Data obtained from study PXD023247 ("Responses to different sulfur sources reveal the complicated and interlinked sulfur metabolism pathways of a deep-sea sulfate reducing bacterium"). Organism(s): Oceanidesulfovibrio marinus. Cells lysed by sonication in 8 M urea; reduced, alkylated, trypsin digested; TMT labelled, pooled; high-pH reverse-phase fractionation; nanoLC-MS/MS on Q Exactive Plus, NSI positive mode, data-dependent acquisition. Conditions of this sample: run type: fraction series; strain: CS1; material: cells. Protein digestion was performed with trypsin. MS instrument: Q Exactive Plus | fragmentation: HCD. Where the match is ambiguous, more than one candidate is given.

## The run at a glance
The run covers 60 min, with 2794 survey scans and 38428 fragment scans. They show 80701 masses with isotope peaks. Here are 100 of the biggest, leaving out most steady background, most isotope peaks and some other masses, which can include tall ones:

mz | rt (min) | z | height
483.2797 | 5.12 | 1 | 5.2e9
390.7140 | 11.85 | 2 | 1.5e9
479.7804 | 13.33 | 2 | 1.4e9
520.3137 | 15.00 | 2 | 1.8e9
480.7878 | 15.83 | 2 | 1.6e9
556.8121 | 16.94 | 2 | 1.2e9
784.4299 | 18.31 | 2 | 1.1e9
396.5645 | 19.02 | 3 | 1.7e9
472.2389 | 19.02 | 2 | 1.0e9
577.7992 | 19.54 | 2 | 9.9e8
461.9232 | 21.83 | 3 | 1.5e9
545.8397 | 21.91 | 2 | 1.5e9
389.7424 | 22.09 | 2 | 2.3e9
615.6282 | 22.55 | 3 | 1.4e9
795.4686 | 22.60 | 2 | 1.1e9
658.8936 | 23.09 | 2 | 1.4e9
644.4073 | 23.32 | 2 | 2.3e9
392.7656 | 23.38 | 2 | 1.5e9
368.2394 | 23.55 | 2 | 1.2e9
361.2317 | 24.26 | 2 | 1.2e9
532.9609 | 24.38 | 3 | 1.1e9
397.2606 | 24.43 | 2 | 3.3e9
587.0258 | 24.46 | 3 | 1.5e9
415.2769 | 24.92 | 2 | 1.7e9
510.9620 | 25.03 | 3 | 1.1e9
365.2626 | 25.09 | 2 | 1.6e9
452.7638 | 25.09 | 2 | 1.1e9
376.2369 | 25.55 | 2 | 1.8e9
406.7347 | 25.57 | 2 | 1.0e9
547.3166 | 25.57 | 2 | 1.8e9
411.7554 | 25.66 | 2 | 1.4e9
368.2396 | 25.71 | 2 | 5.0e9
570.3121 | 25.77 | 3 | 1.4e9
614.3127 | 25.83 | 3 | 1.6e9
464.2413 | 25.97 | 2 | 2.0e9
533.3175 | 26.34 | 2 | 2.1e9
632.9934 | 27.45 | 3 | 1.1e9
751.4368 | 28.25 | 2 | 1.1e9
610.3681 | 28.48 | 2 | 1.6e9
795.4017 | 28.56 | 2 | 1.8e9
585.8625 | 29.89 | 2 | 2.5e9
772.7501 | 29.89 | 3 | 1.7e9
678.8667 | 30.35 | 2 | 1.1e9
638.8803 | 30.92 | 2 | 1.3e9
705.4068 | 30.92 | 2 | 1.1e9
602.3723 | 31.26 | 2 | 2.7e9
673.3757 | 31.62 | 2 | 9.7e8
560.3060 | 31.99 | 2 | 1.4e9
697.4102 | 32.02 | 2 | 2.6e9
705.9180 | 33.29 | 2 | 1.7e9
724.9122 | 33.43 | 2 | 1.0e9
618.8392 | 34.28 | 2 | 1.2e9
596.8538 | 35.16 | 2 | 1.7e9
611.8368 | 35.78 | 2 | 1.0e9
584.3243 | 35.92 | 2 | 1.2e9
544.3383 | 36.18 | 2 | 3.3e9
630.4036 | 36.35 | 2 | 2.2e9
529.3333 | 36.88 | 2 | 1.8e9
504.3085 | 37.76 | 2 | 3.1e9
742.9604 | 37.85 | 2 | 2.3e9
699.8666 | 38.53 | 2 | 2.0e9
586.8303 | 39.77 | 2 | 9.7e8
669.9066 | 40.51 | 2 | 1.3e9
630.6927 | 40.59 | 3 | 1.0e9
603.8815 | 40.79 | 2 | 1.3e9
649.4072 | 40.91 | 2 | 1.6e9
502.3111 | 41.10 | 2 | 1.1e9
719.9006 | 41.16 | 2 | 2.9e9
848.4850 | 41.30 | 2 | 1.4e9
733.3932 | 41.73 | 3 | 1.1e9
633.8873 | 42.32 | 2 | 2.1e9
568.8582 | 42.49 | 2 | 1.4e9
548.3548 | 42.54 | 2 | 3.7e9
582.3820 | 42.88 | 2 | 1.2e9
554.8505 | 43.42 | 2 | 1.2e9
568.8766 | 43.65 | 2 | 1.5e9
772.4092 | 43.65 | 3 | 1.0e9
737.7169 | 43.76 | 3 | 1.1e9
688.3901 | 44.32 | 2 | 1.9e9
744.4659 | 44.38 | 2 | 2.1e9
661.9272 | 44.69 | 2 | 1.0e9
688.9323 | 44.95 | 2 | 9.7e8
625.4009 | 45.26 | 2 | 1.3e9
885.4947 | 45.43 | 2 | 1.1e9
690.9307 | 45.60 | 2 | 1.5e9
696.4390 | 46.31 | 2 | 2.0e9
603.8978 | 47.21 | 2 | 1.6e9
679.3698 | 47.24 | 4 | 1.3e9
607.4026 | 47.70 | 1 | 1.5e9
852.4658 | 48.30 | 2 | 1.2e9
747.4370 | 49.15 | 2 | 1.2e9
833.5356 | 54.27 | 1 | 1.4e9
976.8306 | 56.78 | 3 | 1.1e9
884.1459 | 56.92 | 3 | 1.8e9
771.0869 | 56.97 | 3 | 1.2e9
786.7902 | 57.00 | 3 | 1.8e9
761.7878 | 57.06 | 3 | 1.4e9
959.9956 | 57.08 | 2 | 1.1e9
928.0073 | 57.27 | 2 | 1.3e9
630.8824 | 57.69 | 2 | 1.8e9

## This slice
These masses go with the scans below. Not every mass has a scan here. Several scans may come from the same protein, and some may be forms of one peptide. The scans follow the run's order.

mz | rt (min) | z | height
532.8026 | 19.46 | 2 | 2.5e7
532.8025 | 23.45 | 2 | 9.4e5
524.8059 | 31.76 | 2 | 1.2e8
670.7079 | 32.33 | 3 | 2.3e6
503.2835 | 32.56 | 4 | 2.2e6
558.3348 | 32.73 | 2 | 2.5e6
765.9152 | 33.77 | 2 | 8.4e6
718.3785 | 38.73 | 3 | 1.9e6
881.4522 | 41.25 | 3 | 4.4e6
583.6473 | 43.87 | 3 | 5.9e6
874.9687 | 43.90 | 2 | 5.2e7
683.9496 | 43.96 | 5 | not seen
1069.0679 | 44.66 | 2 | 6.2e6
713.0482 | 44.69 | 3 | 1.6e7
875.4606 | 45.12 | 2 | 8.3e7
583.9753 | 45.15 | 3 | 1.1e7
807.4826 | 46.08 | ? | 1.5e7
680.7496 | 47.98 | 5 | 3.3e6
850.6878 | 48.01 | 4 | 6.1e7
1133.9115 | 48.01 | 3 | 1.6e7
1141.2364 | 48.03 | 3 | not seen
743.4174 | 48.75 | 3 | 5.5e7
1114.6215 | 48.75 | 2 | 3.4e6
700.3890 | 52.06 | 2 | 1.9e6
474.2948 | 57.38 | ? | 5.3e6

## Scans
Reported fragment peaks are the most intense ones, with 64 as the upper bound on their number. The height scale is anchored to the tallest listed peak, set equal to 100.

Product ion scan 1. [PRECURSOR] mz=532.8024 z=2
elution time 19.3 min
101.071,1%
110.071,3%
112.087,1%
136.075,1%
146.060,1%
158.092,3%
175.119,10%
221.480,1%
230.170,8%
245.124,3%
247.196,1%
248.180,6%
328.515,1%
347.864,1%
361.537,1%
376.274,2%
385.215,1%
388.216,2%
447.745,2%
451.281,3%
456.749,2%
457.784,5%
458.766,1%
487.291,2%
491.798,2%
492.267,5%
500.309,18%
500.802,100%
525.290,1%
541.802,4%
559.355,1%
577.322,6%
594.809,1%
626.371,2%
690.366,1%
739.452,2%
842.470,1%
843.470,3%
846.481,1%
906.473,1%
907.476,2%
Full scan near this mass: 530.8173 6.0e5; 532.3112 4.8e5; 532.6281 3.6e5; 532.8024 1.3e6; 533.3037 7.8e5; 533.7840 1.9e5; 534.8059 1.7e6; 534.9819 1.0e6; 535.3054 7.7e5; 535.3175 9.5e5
Assignment: (tmt)-M(ox)EAILSR, probability 0.90
Marked peaks:
prec-CH4SO(2+)	500.802
y1	175.119
tag ion	230.170
y1-NH3	158.092
y2-NH3	245.124
b5-CH4SO	739.452
b4-CH4SO	626.371
Imm-R-NH3	112.087
y5	559.355
b4	690.366

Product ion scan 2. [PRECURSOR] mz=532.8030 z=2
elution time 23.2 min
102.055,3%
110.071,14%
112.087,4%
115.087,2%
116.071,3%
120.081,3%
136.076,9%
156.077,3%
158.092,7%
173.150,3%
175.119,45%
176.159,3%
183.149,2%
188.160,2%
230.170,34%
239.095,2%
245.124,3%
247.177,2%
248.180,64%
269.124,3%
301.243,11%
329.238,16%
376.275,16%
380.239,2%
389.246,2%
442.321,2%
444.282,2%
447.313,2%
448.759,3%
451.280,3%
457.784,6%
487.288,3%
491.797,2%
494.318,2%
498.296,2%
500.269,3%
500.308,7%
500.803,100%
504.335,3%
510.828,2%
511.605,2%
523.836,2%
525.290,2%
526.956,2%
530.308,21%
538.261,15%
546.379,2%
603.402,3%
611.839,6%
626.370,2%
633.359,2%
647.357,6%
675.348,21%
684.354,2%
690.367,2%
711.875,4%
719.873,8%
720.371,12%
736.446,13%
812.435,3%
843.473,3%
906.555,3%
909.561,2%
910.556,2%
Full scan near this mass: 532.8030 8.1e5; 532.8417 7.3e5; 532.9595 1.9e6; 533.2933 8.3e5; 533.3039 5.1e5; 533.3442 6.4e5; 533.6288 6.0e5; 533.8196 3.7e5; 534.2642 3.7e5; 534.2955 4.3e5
Assignment: (tmt)-M(ox)EAILSR, probability 0.90
Marked peaks:
prec-CH4SO(2+)	500.803
y1	175.119
tag ion	230.170
y1-NH3	158.092
Imm-R-NH3	112.087
Imm-E	102.055
y2-NH3	245.124
b4-CH4SO	626.370
b4	690.367

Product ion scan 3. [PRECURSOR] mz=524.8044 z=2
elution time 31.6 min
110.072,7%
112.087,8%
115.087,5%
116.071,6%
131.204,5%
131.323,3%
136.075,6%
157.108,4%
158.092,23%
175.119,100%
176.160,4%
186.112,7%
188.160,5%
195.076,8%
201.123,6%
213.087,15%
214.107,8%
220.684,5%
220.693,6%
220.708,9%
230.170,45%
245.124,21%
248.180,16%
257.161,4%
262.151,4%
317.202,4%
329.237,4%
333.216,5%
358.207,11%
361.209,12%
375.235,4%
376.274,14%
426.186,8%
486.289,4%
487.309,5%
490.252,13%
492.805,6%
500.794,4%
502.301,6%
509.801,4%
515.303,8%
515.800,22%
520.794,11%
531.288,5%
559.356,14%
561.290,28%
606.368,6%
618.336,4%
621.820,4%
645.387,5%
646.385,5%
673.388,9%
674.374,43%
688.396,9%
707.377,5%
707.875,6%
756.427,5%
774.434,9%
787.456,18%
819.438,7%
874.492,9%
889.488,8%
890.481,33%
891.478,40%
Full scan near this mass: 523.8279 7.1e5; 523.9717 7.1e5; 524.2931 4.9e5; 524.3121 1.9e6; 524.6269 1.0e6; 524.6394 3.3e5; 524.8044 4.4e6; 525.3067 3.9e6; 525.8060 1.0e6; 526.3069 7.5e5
Relative to scan 1, the neutral mass is about 16.00 Da lighter. Shared peaks include scan 1's y1 and y5. Moved by the same mass: that scan's b4 to 674.374.
Assignment: (tmt)-MEAILSR, probability 0.99
Marked peaks:
y1	175.119
tag ion	230.170
b4	674.374
b3	561.290
y1-NH3	158.092
prec-H2O(2+)	515.800
y2-NH3	245.124
b5	787.456
y5	559.356
b2	490.252
b1	361.209
y3-NH3	358.207
b6	874.492
y6	688.396
Imm-R-NH3	112.087
internal LS	201.123
a1	333.216
y3	375.235
y1-H2O	157.108
y2	262.151

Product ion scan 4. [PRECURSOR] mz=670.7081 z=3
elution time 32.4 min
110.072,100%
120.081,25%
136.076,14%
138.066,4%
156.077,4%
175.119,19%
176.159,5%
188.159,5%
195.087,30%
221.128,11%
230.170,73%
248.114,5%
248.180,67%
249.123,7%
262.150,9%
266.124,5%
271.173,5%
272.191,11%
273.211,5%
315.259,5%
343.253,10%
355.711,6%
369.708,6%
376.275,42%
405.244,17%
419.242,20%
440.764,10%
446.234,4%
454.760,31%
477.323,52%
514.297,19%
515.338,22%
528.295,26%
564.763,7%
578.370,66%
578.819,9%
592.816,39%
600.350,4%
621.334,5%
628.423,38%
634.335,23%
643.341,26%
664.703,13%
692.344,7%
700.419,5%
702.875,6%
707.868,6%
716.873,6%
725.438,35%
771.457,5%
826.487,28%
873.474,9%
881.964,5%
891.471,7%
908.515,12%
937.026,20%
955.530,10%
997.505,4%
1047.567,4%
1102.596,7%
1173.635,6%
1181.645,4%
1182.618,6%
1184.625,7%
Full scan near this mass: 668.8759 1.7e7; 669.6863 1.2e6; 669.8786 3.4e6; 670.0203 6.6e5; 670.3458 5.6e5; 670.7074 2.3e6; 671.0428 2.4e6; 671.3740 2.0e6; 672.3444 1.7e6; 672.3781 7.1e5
Assignment: (tmt)-HGAGSVVAFETFTTK(tmt), probability 0.99
Marked peaks:
Imm-H	110.072
tag ion	230.170
y3	578.370
y2	477.323
y1	376.275
b10(2+)	592.816
y4	725.438
b8(2+)	454.760
y5	826.487
b11(2+)	643.341
b9(2+)	528.295
Imm-F	120.081
b11-H2O(2+)	634.335
b7(2+)	419.242
prec-H2O(3+)	664.703
b8	908.515
internal TF-CO	221.128
y6	955.530
b10	1184.625
internal TF	249.123
y7	1102.596
b12-H2O(2+)	707.868
b6(2+)	369.708
b12(2+)	716.873
y8	1173.635
b5-H2O	621.334

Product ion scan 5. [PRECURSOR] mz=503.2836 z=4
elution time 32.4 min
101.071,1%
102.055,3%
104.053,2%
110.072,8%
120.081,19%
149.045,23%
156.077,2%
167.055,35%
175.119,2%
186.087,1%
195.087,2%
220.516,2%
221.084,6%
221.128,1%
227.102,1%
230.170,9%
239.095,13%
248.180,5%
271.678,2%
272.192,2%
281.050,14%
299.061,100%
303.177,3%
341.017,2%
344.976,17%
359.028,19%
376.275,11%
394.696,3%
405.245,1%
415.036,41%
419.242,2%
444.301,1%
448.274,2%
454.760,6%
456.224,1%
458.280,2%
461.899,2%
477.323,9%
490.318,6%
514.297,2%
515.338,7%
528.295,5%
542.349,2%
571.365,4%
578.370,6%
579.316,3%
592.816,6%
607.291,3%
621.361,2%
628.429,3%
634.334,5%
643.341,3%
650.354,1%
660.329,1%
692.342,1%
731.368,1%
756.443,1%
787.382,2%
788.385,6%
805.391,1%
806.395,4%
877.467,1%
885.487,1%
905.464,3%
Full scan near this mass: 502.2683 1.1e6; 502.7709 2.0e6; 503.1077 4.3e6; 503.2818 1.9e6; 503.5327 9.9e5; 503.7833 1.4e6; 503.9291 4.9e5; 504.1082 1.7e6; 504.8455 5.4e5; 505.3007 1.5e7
The same neutral mass as scan 4, in a different charge state and at about the same time. Shared peaks include scan 4's b7(2+), b8(2+), b9(2+), b10(2+), b11(2+), y1, y2 and y3.
Assignment: (tmt)-HGAGSVVAFETFTTK(tmt), probability 0.99
Marked peaks:
Imm-F	120.081
y1	376.275
tag ion	230.170
y2	477.323
Imm-H	110.072
y3	578.370
b8(2+)	454.760
b10(2+)	592.816
b11-H2O(2+)	634.334
b9(2+)	528.295
b11(2+)	643.341
Imm-E	102.055
b7(2+)	419.242
Probably mixed in: (tmt)-DLIGQEMNK(tmt) [z=3] - b2 458.280, y2 490.318, b3 571.365, y3 621.361, b5 756.443, b6 885.487

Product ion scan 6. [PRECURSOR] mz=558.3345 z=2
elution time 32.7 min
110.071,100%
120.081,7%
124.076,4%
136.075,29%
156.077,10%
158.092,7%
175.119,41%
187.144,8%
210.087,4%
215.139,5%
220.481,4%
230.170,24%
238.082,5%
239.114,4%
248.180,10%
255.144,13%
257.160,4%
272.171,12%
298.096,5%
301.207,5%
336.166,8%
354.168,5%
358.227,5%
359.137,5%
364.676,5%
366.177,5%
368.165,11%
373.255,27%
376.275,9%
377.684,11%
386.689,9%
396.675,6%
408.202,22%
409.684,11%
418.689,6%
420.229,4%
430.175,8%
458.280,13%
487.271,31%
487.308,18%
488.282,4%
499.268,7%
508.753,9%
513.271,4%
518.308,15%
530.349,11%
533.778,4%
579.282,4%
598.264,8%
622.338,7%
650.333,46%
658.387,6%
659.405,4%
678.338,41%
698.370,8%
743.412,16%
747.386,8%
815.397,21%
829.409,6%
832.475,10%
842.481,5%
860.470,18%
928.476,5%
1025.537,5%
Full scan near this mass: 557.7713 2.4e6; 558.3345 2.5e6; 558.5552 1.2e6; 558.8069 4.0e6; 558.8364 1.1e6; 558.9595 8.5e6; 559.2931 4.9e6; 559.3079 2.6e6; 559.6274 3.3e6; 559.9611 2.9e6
Assignment: (tmt)-LDGIN(deam)VVR, probability 0.99
Marked peaks:
y1	175.119
y3	373.255
tag ion	230.170
a3	487.308
b5	743.412
b2	458.280
y1-NH3	158.092
y6	658.387
b6	842.481
y4	488.282
y2-NH3	257.160

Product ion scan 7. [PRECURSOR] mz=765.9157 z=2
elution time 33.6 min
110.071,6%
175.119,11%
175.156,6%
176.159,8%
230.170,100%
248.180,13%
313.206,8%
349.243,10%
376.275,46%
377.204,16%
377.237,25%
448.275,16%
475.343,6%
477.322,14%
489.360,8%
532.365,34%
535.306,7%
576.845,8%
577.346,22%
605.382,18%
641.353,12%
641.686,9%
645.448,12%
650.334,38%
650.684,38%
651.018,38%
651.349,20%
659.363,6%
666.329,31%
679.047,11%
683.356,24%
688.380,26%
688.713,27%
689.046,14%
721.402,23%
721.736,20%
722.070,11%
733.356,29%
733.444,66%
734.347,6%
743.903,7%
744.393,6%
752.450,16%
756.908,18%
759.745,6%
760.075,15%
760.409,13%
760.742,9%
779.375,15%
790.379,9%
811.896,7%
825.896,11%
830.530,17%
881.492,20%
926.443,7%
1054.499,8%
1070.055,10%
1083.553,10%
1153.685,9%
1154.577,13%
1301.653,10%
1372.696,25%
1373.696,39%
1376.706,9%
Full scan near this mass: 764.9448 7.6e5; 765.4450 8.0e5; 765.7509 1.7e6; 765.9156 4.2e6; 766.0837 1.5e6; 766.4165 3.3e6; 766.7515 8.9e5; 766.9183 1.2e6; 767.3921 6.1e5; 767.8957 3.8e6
Assignment: (tmt)-FASDEFGATK(tmt), probability 0.99
Marked peaks:
tag ion	230.170
y1	376.275
b4	650.334
b1	377.237
y6	881.492
y4	605.382
prec-H2O(2+)	756.908
y5	752.450
b2	448.275
b5	779.375
y2	477.322
y9	1154.577
a1	349.243
y8	1083.553
b8	1054.499
b6	926.443
b3	535.306

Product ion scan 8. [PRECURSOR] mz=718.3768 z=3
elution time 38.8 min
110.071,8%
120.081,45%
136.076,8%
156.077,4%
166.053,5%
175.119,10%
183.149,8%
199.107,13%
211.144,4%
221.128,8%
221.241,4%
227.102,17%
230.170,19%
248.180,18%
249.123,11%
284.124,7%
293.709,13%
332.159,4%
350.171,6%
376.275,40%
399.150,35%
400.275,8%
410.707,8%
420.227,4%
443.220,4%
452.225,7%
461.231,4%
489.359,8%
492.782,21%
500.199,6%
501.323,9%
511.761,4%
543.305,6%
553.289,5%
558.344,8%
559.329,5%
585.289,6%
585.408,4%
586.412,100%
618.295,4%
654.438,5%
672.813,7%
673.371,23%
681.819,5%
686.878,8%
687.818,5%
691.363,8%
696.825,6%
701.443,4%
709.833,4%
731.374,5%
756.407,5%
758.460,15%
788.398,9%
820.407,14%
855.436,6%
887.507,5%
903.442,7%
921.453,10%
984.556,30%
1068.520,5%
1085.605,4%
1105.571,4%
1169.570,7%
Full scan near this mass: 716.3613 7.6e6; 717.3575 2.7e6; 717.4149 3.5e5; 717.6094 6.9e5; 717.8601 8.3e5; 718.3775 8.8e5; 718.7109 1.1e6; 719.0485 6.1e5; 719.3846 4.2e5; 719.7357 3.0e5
Assignment: (tmt)-GITGN(deam)M(ox)TFTPEGDPIK(tmt), probability 0.95
Marked peaks:
y3	586.412
Imm-F	120.081
y1	376.275
internal PEGD	399.150
y7	984.556
b5	673.371
y7(2+)	492.782
tag ion	230.170
internal PE	227.102
y5	758.460
b6	820.407
y3(2+)	293.709
internal TP	199.107
internal TF	249.123
b7	921.453
b3	501.323
internal TF-CO	221.128
internal PI-CO	183.149
b2	400.275
y2	489.359
b4	558.344
b9	1169.570
internal PEG	284.124
b7-H2O	903.442
y8(2+)	543.305
internal TFT	350.171
y14(3+)	585.289
b8	1068.520
b6-CH4SO	756.407
y6	887.507
internal PI	211.144
b9-CH4SO	1105.571
internal TFT-H2O	332.159
y4	701.443
y8	1085.605

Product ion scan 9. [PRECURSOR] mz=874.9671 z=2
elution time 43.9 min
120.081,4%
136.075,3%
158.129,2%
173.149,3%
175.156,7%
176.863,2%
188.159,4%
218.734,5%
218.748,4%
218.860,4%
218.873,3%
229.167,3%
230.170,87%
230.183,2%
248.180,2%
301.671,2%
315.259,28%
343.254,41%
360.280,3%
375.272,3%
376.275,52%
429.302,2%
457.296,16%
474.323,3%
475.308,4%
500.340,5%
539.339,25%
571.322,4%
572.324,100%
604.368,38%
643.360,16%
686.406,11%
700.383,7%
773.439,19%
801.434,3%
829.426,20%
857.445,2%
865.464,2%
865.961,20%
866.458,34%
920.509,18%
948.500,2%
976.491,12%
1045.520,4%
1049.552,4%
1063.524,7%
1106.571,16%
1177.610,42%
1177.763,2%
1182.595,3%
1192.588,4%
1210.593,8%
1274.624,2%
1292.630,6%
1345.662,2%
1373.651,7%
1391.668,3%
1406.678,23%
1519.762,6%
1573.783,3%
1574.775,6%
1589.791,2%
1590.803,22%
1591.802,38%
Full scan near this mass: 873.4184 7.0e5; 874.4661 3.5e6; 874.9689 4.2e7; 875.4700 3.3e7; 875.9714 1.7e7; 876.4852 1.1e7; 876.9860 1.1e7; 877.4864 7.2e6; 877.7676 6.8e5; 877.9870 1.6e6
Assignment: (tmt)-INDAGEFSFYK(tmt), probability 0.99
Marked peaks:
b3	572.324
tag ion	230.170
y1	376.275
y8	1177.610
b1	343.254
prec-NH3(2+)	866.458
a1	315.259
y2	539.339
y10	1406.678
prec-H2O(2+)	865.961
b6	829.426
y4	773.439
y5	920.509
y7	1106.571
b4	643.360
b2	457.296
b7	976.491
y3	686.406
b9	1210.593
b10	1373.651
b8	1063.524
b5	700.383
y9	1292.630
b9-H2O	1192.588
b8-H2O	1045.520
Imm-F	120.081
y6	1049.552
Imm-Y	136.075
a6	801.434
a9	1182.595
y9-H2O	1274.624
a7	948.500
a10	1345.662
a2	429.302

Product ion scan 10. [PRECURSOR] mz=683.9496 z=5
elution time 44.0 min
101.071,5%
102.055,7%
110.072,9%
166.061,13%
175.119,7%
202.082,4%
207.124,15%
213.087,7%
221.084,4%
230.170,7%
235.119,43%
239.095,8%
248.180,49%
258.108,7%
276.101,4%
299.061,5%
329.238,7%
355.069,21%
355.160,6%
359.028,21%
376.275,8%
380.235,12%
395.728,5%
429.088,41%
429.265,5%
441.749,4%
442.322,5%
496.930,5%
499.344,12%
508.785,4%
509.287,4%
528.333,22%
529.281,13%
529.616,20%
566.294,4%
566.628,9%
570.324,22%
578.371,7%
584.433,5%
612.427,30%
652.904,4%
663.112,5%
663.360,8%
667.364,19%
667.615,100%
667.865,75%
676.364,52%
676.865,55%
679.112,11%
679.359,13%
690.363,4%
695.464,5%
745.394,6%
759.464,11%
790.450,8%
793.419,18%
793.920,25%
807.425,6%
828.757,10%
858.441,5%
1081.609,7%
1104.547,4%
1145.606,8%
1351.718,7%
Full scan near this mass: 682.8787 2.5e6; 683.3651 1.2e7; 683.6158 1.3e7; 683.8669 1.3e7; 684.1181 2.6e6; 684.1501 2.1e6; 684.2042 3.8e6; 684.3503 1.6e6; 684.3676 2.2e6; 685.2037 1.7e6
Assignment: (tmt)-QAVPAGEAANDLETPM(ox)ISPWSTNPDTTK(tmt), probability 0.60
Marked peaks:
y4-NH3	676.364
b3	528.333
y1	376.275
y5	790.450
Imm-E	102.055
tag ion	230.170
y3	578.371
b2	429.265
y5(2+)	395.728
Imm-Q	101.071

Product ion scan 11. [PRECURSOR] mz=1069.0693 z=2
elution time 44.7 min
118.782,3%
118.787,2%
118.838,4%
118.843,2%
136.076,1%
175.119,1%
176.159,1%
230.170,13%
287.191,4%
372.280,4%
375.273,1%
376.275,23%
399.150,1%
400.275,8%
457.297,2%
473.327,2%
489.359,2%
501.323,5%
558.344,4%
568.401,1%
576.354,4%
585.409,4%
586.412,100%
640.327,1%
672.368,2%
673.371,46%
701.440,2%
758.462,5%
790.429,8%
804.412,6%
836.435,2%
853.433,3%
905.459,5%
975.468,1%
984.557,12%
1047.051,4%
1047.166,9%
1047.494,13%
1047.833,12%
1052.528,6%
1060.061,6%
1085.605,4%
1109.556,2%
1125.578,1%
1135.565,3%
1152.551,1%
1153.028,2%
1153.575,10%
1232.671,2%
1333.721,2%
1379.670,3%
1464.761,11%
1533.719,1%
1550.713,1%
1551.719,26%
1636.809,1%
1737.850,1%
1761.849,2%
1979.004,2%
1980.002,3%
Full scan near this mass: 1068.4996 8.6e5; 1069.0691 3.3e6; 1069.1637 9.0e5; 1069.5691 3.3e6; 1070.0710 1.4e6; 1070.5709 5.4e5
Against scan 8, the neutral mass is about 15.98 Da lighter. Recurring here: that scan's b5, y1, y2, y3, y4, y5, y7 and y8. Moved by the same mass: scan 8's b6 to 804.412, b7 to 905.459, b8 to 1052.528, b9 to 1153.575.
Assignment: (tmt)-GITGN(deam)MTFTPEGDPIK(tmt), probability 0.99
Marked peaks:
y3	586.412
b5	673.371
b13	1551.719
y1	376.275
tag ion	230.170
y7	984.557
y11	1464.761
b9	1153.575
b2	400.275
b8	1052.528
b6	804.412
prec-H2O(2+)	1060.061
b3	501.323
b7	905.459
y5	758.462
a2	372.280
b1	287.191
b4	558.344
y8	1085.605
b11	1379.670
b9-H2O	1135.565
y10	1333.721
a3	473.327
y9	1232.671
y4	701.440
b15	1761.849
y2	489.359
internal PEGD	399.150
y14	1737.850
b13-H2O	1533.719
y3-H2O	568.401
a9	1125.578
y13	1636.809

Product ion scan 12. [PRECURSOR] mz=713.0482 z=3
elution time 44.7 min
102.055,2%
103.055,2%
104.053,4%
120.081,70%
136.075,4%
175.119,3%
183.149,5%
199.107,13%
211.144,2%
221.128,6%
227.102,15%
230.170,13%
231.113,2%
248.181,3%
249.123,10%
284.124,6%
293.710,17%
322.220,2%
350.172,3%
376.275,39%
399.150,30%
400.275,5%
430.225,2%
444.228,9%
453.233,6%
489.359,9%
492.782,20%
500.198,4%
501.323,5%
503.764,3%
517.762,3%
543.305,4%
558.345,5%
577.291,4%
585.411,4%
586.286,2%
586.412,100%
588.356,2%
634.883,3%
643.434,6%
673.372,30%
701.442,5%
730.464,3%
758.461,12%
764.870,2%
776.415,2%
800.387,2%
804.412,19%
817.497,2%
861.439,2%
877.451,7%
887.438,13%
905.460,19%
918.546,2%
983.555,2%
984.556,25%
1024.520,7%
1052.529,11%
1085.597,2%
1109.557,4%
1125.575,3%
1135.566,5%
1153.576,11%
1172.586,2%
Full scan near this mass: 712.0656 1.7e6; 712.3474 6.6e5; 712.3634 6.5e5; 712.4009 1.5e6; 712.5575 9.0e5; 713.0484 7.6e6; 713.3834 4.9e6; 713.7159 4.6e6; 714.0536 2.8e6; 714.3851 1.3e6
Same neutral mass as scan 11, at another charge and at about the same time. The peaks in common include that scan's b9, y1, y2, y3, y4, y5, y7 and y8.
Assignment: (tmt)-GITGN(deam)MTFTPEGDPIK(tmt), probability 0.99
Marked peaks:
y3	586.412
Imm-F	120.081
y1	376.275
internal PEGD	399.150
b5	673.372
y7	984.556
y7(2+)	492.782
b7	905.460
b6	804.412
y3(2+)	293.710
internal PE	227.102
tag ion	230.170
internal TP	199.107
y5	758.461
b9	1153.576
b8	1052.529
internal TF	249.123
y2	489.359
internal TF-CO	221.128
internal PEG	284.124
b2	400.275
b9-H2O	1135.566
y4	701.442
b4	558.345
b3	501.323
internal PI-CO	183.149
Imm-M	104.053
y8(2+)	543.305
a9	1125.575
internal TFT	350.172
internal TF-H2O	231.113
a6	776.415
Imm-E	102.055
internal PI	211.144
y8	1085.597

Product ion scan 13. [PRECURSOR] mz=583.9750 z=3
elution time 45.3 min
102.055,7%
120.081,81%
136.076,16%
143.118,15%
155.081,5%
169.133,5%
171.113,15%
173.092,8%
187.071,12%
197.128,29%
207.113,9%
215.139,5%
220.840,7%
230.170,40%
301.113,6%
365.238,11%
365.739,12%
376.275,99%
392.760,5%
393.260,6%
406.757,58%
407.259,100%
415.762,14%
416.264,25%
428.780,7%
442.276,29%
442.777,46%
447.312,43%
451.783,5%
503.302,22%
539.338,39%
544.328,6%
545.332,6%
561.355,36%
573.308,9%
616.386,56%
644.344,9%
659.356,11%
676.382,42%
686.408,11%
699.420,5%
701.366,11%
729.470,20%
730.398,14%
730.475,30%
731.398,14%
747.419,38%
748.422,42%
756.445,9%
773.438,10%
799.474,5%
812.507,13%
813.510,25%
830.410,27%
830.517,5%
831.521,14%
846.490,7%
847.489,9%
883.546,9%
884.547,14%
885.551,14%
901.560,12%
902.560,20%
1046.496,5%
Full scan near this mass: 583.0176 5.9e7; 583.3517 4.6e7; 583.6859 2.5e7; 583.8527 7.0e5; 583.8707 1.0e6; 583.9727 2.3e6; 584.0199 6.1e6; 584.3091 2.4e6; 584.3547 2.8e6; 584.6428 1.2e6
Relative to scan 9, the neutral mass is about 0.98 Da heavier. Shared peaks include scan 9's y1, y2, y3 and y4. Shifted by that mass: scan 9's b3 to 573.308, b4 to 644.344, b5 to 701.366, b6 to 830.410.
Assignment: (tmt)-IN(deam)DAGEFSFYK(tmt), probability 0.95
Marked peaks:
y1	376.275
Imm-F	120.081
tag ion	230.170
y2	539.338
b6	830.410
Imm-Y	136.076
y3	686.408
b5	701.366
y4	773.438
b4	644.344
b3	573.308
Imm-E	102.055
b8-H2O	1046.496

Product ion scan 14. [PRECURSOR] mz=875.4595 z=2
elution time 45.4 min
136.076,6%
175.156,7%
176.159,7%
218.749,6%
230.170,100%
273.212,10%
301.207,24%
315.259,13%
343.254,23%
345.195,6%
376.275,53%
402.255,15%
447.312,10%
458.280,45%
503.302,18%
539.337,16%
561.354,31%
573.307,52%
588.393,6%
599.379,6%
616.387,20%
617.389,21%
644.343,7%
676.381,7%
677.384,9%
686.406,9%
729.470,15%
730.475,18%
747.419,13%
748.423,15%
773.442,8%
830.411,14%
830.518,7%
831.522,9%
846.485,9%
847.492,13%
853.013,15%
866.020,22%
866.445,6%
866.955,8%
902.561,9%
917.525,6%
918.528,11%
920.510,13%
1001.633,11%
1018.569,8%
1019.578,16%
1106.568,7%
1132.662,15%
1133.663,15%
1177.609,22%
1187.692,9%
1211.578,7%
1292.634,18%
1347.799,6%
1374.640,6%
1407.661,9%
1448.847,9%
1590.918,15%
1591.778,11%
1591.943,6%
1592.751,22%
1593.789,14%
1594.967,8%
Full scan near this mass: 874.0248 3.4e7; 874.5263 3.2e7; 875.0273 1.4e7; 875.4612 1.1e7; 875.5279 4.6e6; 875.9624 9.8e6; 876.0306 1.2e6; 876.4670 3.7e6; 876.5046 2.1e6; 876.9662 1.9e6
Same neutral mass as scan 13, in a different charge state and at about the same time. The peaks in common include scan 13's b3, b4, b6, y1, y2, y3 and y4.
Assignment: (tmt)-IN(deam)DAGEFSFYK(tmt), probability 0.99
Marked peaks:
tag ion	230.170
y1	376.275
b3	573.307
b2	458.280
b1	343.254
y8	1177.609
y9	1292.634
y2	539.337
b6	830.411
a1	315.259
y5	920.510
y10	1407.661
y3	686.406
y4	773.442
y7	1106.568
b9	1211.578
b4	644.343
b10	1374.640
prec-H2O(2+)	866.445
Imm-Y	136.076

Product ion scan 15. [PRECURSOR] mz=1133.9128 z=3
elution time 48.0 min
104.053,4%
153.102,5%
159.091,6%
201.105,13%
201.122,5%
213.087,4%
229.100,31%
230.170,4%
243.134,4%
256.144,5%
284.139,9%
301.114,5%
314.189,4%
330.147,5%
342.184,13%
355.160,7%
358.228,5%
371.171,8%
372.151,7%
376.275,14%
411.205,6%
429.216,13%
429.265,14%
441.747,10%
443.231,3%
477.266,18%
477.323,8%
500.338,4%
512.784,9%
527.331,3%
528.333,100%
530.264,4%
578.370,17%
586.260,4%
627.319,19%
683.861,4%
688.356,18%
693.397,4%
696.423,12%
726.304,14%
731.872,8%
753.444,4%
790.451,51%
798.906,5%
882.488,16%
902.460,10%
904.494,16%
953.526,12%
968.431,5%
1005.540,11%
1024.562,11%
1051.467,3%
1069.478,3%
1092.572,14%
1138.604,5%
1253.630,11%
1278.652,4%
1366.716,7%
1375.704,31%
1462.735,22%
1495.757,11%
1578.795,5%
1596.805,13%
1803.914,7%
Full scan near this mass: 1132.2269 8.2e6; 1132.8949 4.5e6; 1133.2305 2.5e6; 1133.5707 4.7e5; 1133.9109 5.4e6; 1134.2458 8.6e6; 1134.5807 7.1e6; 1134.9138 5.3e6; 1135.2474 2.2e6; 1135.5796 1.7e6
Assignment: (tmt)-QAVPAGEAANDLETPMISPWSTNPDTTK(tmt), probability 0.99
Marked peaks:
b3	528.333
y5	790.451
y10	1375.704
internal PM	229.100
y11	1462.735
y10(2+)	688.356
y3	578.370
b7	882.488
y6	904.494
b2	429.265
y1	376.275
y8	1092.572
internal PMIS	429.216
b14	1596.805
internal PM-CO	201.105
internal PMI	342.184
b8	953.526
b5	696.423
b13	1495.757
b9	1024.562
b11	1253.630
y7	1005.540
y14(2+)	902.460
internal PW	284.139
y11(2+)	731.872
y2	477.323
internal SPW	371.171
y14	1803.914
internal PAGE	355.160
internal AAND	372.151
b12	1366.716
Imm-W	159.091
b1	358.228
internal IS	201.122
internal TPM	330.147
b10	1138.604
internal PW-CO	256.144
internal AND	301.114
b14-H2O	1578.795
Imm-M	104.053
b6	753.444
a3	500.338
internal LE	243.134
tag ion	230.170
internal PD	213.087
y4	693.397
internal PWSTN	586.260
y9	1278.652
internal TPMI	443.231

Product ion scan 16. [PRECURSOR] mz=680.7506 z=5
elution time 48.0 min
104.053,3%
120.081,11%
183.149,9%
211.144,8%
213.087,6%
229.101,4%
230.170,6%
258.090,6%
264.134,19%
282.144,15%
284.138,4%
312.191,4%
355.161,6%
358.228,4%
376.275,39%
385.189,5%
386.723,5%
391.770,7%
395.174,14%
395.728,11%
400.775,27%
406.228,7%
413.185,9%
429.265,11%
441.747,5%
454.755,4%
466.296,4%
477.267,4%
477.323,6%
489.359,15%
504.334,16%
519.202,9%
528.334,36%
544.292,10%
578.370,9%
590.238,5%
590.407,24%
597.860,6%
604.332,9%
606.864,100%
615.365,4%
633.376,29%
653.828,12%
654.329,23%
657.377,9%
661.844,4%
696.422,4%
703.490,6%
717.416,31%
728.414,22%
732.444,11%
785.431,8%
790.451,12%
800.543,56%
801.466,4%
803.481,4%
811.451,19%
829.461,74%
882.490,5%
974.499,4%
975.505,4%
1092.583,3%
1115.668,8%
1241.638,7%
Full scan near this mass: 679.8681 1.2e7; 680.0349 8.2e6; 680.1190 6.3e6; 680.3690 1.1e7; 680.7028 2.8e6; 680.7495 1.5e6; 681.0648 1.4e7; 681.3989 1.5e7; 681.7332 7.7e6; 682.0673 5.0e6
The same neutral mass as scan 15, at another charge and at about the same time. The peaks in common include that scan's b2, b3, b5, b7, y1, y2, y3 and y5.
Assignment: (tmt)-QAVPAGEAANDLETPMISPWSTNPDTTK(tmt), probability 0.90
Marked peaks:
y1	376.275
b3	528.334
y5	790.451
b2	429.265
y5(2+)	395.728
y3	578.370
y2	477.323
tag ion	230.170
b7	882.490
y5-H2O(2+)	386.723
b5	696.422
b1	358.228
Imm-M	104.053
Probably mixed in: (tmt)-QADLATPPSMPLTLK(tmt) [z=3] - y2 489.359, b3 544.292, y3 590.407, b4 657.377, y4 703.490, b5 728.414, y5 800.543, b6 829.461, y8 1115.668, b10 1241.638

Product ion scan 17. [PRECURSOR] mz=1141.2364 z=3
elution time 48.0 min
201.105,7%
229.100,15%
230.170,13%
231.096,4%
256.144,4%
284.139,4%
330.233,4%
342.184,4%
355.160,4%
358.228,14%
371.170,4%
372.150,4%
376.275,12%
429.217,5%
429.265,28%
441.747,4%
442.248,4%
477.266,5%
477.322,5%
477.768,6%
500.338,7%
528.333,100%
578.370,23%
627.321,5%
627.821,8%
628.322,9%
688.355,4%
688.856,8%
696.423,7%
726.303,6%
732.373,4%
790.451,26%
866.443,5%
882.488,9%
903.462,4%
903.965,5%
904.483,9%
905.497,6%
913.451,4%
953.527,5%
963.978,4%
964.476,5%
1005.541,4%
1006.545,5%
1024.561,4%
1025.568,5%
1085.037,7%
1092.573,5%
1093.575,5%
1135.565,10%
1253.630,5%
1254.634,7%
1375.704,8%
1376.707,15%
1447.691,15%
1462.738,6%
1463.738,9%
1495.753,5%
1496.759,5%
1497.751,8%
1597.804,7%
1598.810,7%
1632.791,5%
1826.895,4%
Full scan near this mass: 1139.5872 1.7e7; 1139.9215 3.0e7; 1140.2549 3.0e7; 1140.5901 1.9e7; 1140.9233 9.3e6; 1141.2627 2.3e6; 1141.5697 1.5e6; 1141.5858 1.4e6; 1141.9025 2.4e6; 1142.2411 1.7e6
Assignment: unidentified

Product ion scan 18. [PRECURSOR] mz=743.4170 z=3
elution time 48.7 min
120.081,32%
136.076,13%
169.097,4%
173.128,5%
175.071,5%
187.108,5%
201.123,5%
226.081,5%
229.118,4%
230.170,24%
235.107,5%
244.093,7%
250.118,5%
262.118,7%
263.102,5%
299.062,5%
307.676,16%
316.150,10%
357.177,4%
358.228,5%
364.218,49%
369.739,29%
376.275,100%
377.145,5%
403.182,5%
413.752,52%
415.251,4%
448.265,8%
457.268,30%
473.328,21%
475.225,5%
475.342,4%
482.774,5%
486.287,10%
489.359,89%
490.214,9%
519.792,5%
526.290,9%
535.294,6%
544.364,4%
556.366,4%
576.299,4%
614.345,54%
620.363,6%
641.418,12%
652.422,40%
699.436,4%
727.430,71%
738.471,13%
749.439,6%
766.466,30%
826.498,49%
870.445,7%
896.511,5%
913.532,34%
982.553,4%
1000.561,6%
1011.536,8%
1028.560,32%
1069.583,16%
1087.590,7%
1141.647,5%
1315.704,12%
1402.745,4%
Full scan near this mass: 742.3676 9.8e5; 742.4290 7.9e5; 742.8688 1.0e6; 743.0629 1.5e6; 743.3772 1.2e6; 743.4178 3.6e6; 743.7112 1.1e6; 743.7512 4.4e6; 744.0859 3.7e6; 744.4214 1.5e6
Assignment: (tmt)-QGAQLVSSSIDFNYLK(tmt), probability 0.99
Marked peaks:
y1	376.275
y2	489.359
b5	727.430
b4	614.345
b6	826.498
y3	652.422
b7	913.532
y6	1028.560
Imm-F	120.081
y5(2+)	457.268
y4	766.466
tag ion	230.170
b9-H2O	1069.583
Imm-Y	136.076
b11	1315.704
b3	486.287
internal SID	316.150
y6-NH3	1011.536
internal FN	262.118
b9	1087.590
b8	1000.561
y4-NH3	749.439
internal SSID	403.182
internal SI-CO	173.128
internal DF-CO	235.107
y7	1141.647
internal VS	187.108
internal SI	201.123
b1	358.228
internal DFN	377.145
b7-NH3	896.511
internal SS	175.071
internal DF	263.102
y10	1402.745
b8-H2O	982.553
internal VS-H2O	169.097
a5	699.436
internal ID	229.118
b2	415.251

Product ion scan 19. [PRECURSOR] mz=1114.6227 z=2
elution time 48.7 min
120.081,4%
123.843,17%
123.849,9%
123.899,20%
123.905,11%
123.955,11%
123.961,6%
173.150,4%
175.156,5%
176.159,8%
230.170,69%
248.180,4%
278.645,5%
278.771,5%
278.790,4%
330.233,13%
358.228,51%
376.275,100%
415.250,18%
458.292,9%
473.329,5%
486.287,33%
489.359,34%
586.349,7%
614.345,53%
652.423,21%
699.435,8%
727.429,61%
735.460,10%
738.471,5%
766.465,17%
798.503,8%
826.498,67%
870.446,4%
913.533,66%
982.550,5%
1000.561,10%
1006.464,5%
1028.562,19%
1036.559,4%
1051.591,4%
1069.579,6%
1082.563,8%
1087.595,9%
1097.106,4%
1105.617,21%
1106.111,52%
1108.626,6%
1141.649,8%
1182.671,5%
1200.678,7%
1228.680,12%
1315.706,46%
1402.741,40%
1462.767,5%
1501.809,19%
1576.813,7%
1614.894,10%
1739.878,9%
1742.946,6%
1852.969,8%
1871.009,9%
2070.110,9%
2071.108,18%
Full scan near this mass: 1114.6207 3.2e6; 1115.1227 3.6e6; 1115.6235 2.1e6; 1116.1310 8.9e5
Same neutral mass as scan 18, at another charge and at about the same time. Shared peaks include that scan's b11, y1, y2, y3, y4, y6, y7 and y10.
Assignment: (tmt)-QGAQLVSSSIDFNYLK(tmt), probability 0.99
Marked peaks:
y1	376.275
tag ion	230.170
b6	826.498
b7	913.533
b5	727.429
b4	614.345
prec-NH3(2+)	1106.111
b1	358.228
b11	1315.706
y10	1402.741
y2	489.359
b3	486.287
prec-H2O(2+)	1105.617
y3	652.423
y6	1028.562
y11	1501.809
b2	415.250
y4	766.465
a1	330.233
y8	1228.680
b8	1000.561
y12	1614.894
a3	458.292
b9	1087.595
y15	1871.009
b14	1739.878
a5	699.435
b15	1852.969
y7	1141.649
a6	798.503
b10	1200.678
b13	1576.813
a4	586.349
b9-H2O	1069.579
y13	1742.946
b10-H2O	1182.671
b12	1462.767
b8-H2O	982.550
Imm-F	120.081

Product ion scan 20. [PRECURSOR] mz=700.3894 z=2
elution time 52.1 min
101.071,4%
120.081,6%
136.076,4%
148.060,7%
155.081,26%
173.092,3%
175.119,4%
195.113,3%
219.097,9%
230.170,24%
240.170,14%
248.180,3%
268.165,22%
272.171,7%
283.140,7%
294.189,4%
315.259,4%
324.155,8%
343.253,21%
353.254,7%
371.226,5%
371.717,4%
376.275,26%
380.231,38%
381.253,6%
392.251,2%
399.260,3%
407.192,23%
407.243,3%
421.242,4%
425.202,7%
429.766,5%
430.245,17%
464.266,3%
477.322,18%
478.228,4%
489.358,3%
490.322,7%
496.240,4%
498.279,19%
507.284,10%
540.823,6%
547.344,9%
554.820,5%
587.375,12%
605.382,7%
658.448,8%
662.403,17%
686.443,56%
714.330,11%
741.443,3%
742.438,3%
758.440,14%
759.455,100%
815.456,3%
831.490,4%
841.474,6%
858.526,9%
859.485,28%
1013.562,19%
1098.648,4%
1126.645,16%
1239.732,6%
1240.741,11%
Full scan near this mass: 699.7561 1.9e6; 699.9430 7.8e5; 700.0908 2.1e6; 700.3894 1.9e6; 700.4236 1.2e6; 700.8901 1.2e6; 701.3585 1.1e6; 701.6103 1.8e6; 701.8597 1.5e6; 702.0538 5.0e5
Assignment: (tmt)-LPFVPPETAAE, probability 0.65
Marked peaks:
b4	686.443
tag ion	230.170
b1	343.253
b3	587.375
y7	714.330
y2	219.097
a4	658.448
y1	148.060
Imm-F	120.081
a1	315.259
Probably mixed in: (tmt)-LFGPNTPGLIVPGQTK(tmt) [z=3] - y1 376.275, y2 477.322, b2 490.322, b3 547.344, y3 605.382, y4 662.403, b5 758.440, y5 759.455, y6 858.526, b6 859.485, b8 1013.562, b9 1126.645, b10 1239.732

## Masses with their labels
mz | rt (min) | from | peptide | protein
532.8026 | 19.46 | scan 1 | (tmt)-M(ox)EAILSR | Phosphotransacetylase family protein (A0A6P1ZLQ5)
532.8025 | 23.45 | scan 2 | (tmt)-M(ox)EAILSR | Phosphotransacetylase family protein (A0A6P1ZLQ5)
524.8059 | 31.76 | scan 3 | (tmt)-MEAILSR | Phosphotransacetylase family protein (A0A6P1ZLQ5)
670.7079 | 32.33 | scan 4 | (tmt)-HGAGSVVAFETFTTK(tmt) | ABC transporter substrate-binding protein (A0A6P1ZF97)
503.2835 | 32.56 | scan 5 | (tmt)-HGAGSVVAFETFTTK(tmt) | ABC transporter substrate-binding protein (A0A6P1ZF97)
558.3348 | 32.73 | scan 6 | (tmt)-LDGIN(deam)VVR | Phosphotransacetylase family protein (A0A6P1ZLQ5)
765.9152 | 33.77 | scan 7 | (tmt)-FASDEFGATK(tmt) | ABC transporter substrate-binding protein (A0A6P1ZF97)
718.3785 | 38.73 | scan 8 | (tmt)-GITGN(deam)M(ox)TFTPEGDPIK(tmt) | ABC transporter substrate-binding protein (A0A6P1ZF97)
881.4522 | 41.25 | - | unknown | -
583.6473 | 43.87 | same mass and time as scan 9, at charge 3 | (tmt)-INDAGEFSFYK(tmt) | ABC transporter substrate-binding protein (A0A6P1ZF97)
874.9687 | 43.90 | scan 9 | (tmt)-INDAGEFSFYK(tmt) | ABC transporter substrate-binding protein (A0A6P1ZF97)
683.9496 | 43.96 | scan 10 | (tmt)-QAVPAGEAANDLETPM(ox)ISPWSTNPDTTK(tmt) (uncertain) | ABC transporter substrate-binding protein (A0A6P1ZF97), if the peptide is right
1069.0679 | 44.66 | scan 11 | (tmt)-GITGN(deam)MTFTPEGDPIK(tmt) | ABC transporter substrate-binding protein (A0A6P1ZF97)
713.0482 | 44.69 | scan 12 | (tmt)-GITGN(deam)MTFTPEGDPIK(tmt) | ABC transporter substrate-binding protein (A0A6P1ZF97)
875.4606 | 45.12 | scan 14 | (tmt)-IN(deam)DAGEFSFYK(tmt) | ABC transporter substrate-binding protein (A0A6P1ZF97)
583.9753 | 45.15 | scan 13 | (tmt)-IN(deam)DAGEFSFYK(tmt) | ABC transporter substrate-binding protein (A0A6P1ZF97)
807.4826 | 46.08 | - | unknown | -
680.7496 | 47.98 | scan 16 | (tmt)-QAVPAGEAANDLETPMISPWSTNPDTTK(tmt) | ABC transporter substrate-binding protein (A0A6P1ZF97)
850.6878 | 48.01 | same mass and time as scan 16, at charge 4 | (tmt)-QAVPAGEAANDLETPMISPWSTNPDTTK(tmt) | ABC transporter substrate-binding protein (A0A6P1ZF97)
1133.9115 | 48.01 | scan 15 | (tmt)-QAVPAGEAANDLETPMISPWSTNPDTTK(tmt) | ABC transporter substrate-binding protein (A0A6P1ZF97)
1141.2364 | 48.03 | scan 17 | unknown | -
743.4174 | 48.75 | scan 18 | (tmt)-QGAQLVSSSIDFNYLK(tmt) | Phosphotransacetylase family protein (A0A6P1ZLQ5)
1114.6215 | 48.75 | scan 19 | (tmt)-QGAQLVSSSIDFNYLK(tmt) | Phosphotransacetylase family protein (A0A6P1ZLQ5)
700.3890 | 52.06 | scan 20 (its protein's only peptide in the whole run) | (tmt)-LPFVPPETAAE (uncertain) | Na/Pi cotransporter family protein (A0ABX6NAR4), if the peptide is right (rests on one peptide)
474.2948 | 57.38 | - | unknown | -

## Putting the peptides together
- Scans 1, 2, 3, 6, 18 and 19: 3 peptides of Phosphotransacetylase family protein (DQK91_02045, A0A6P1ZLQ5). These scans cover residues 127-134, 317-323 and 334-349 of its 354 residues.
- Scans 4, 5, 7, 8, 9, 11, 12, 13, 14, 15 and 16: 5 peptides of ABC transporter substrate-binding protein (DQK91_13695, A0A6P1ZF97). These scans cover residues 107-134, 156-165, 192-206, 349-364 and 371-381 of its 385 residues. Scan 10 may belong here too.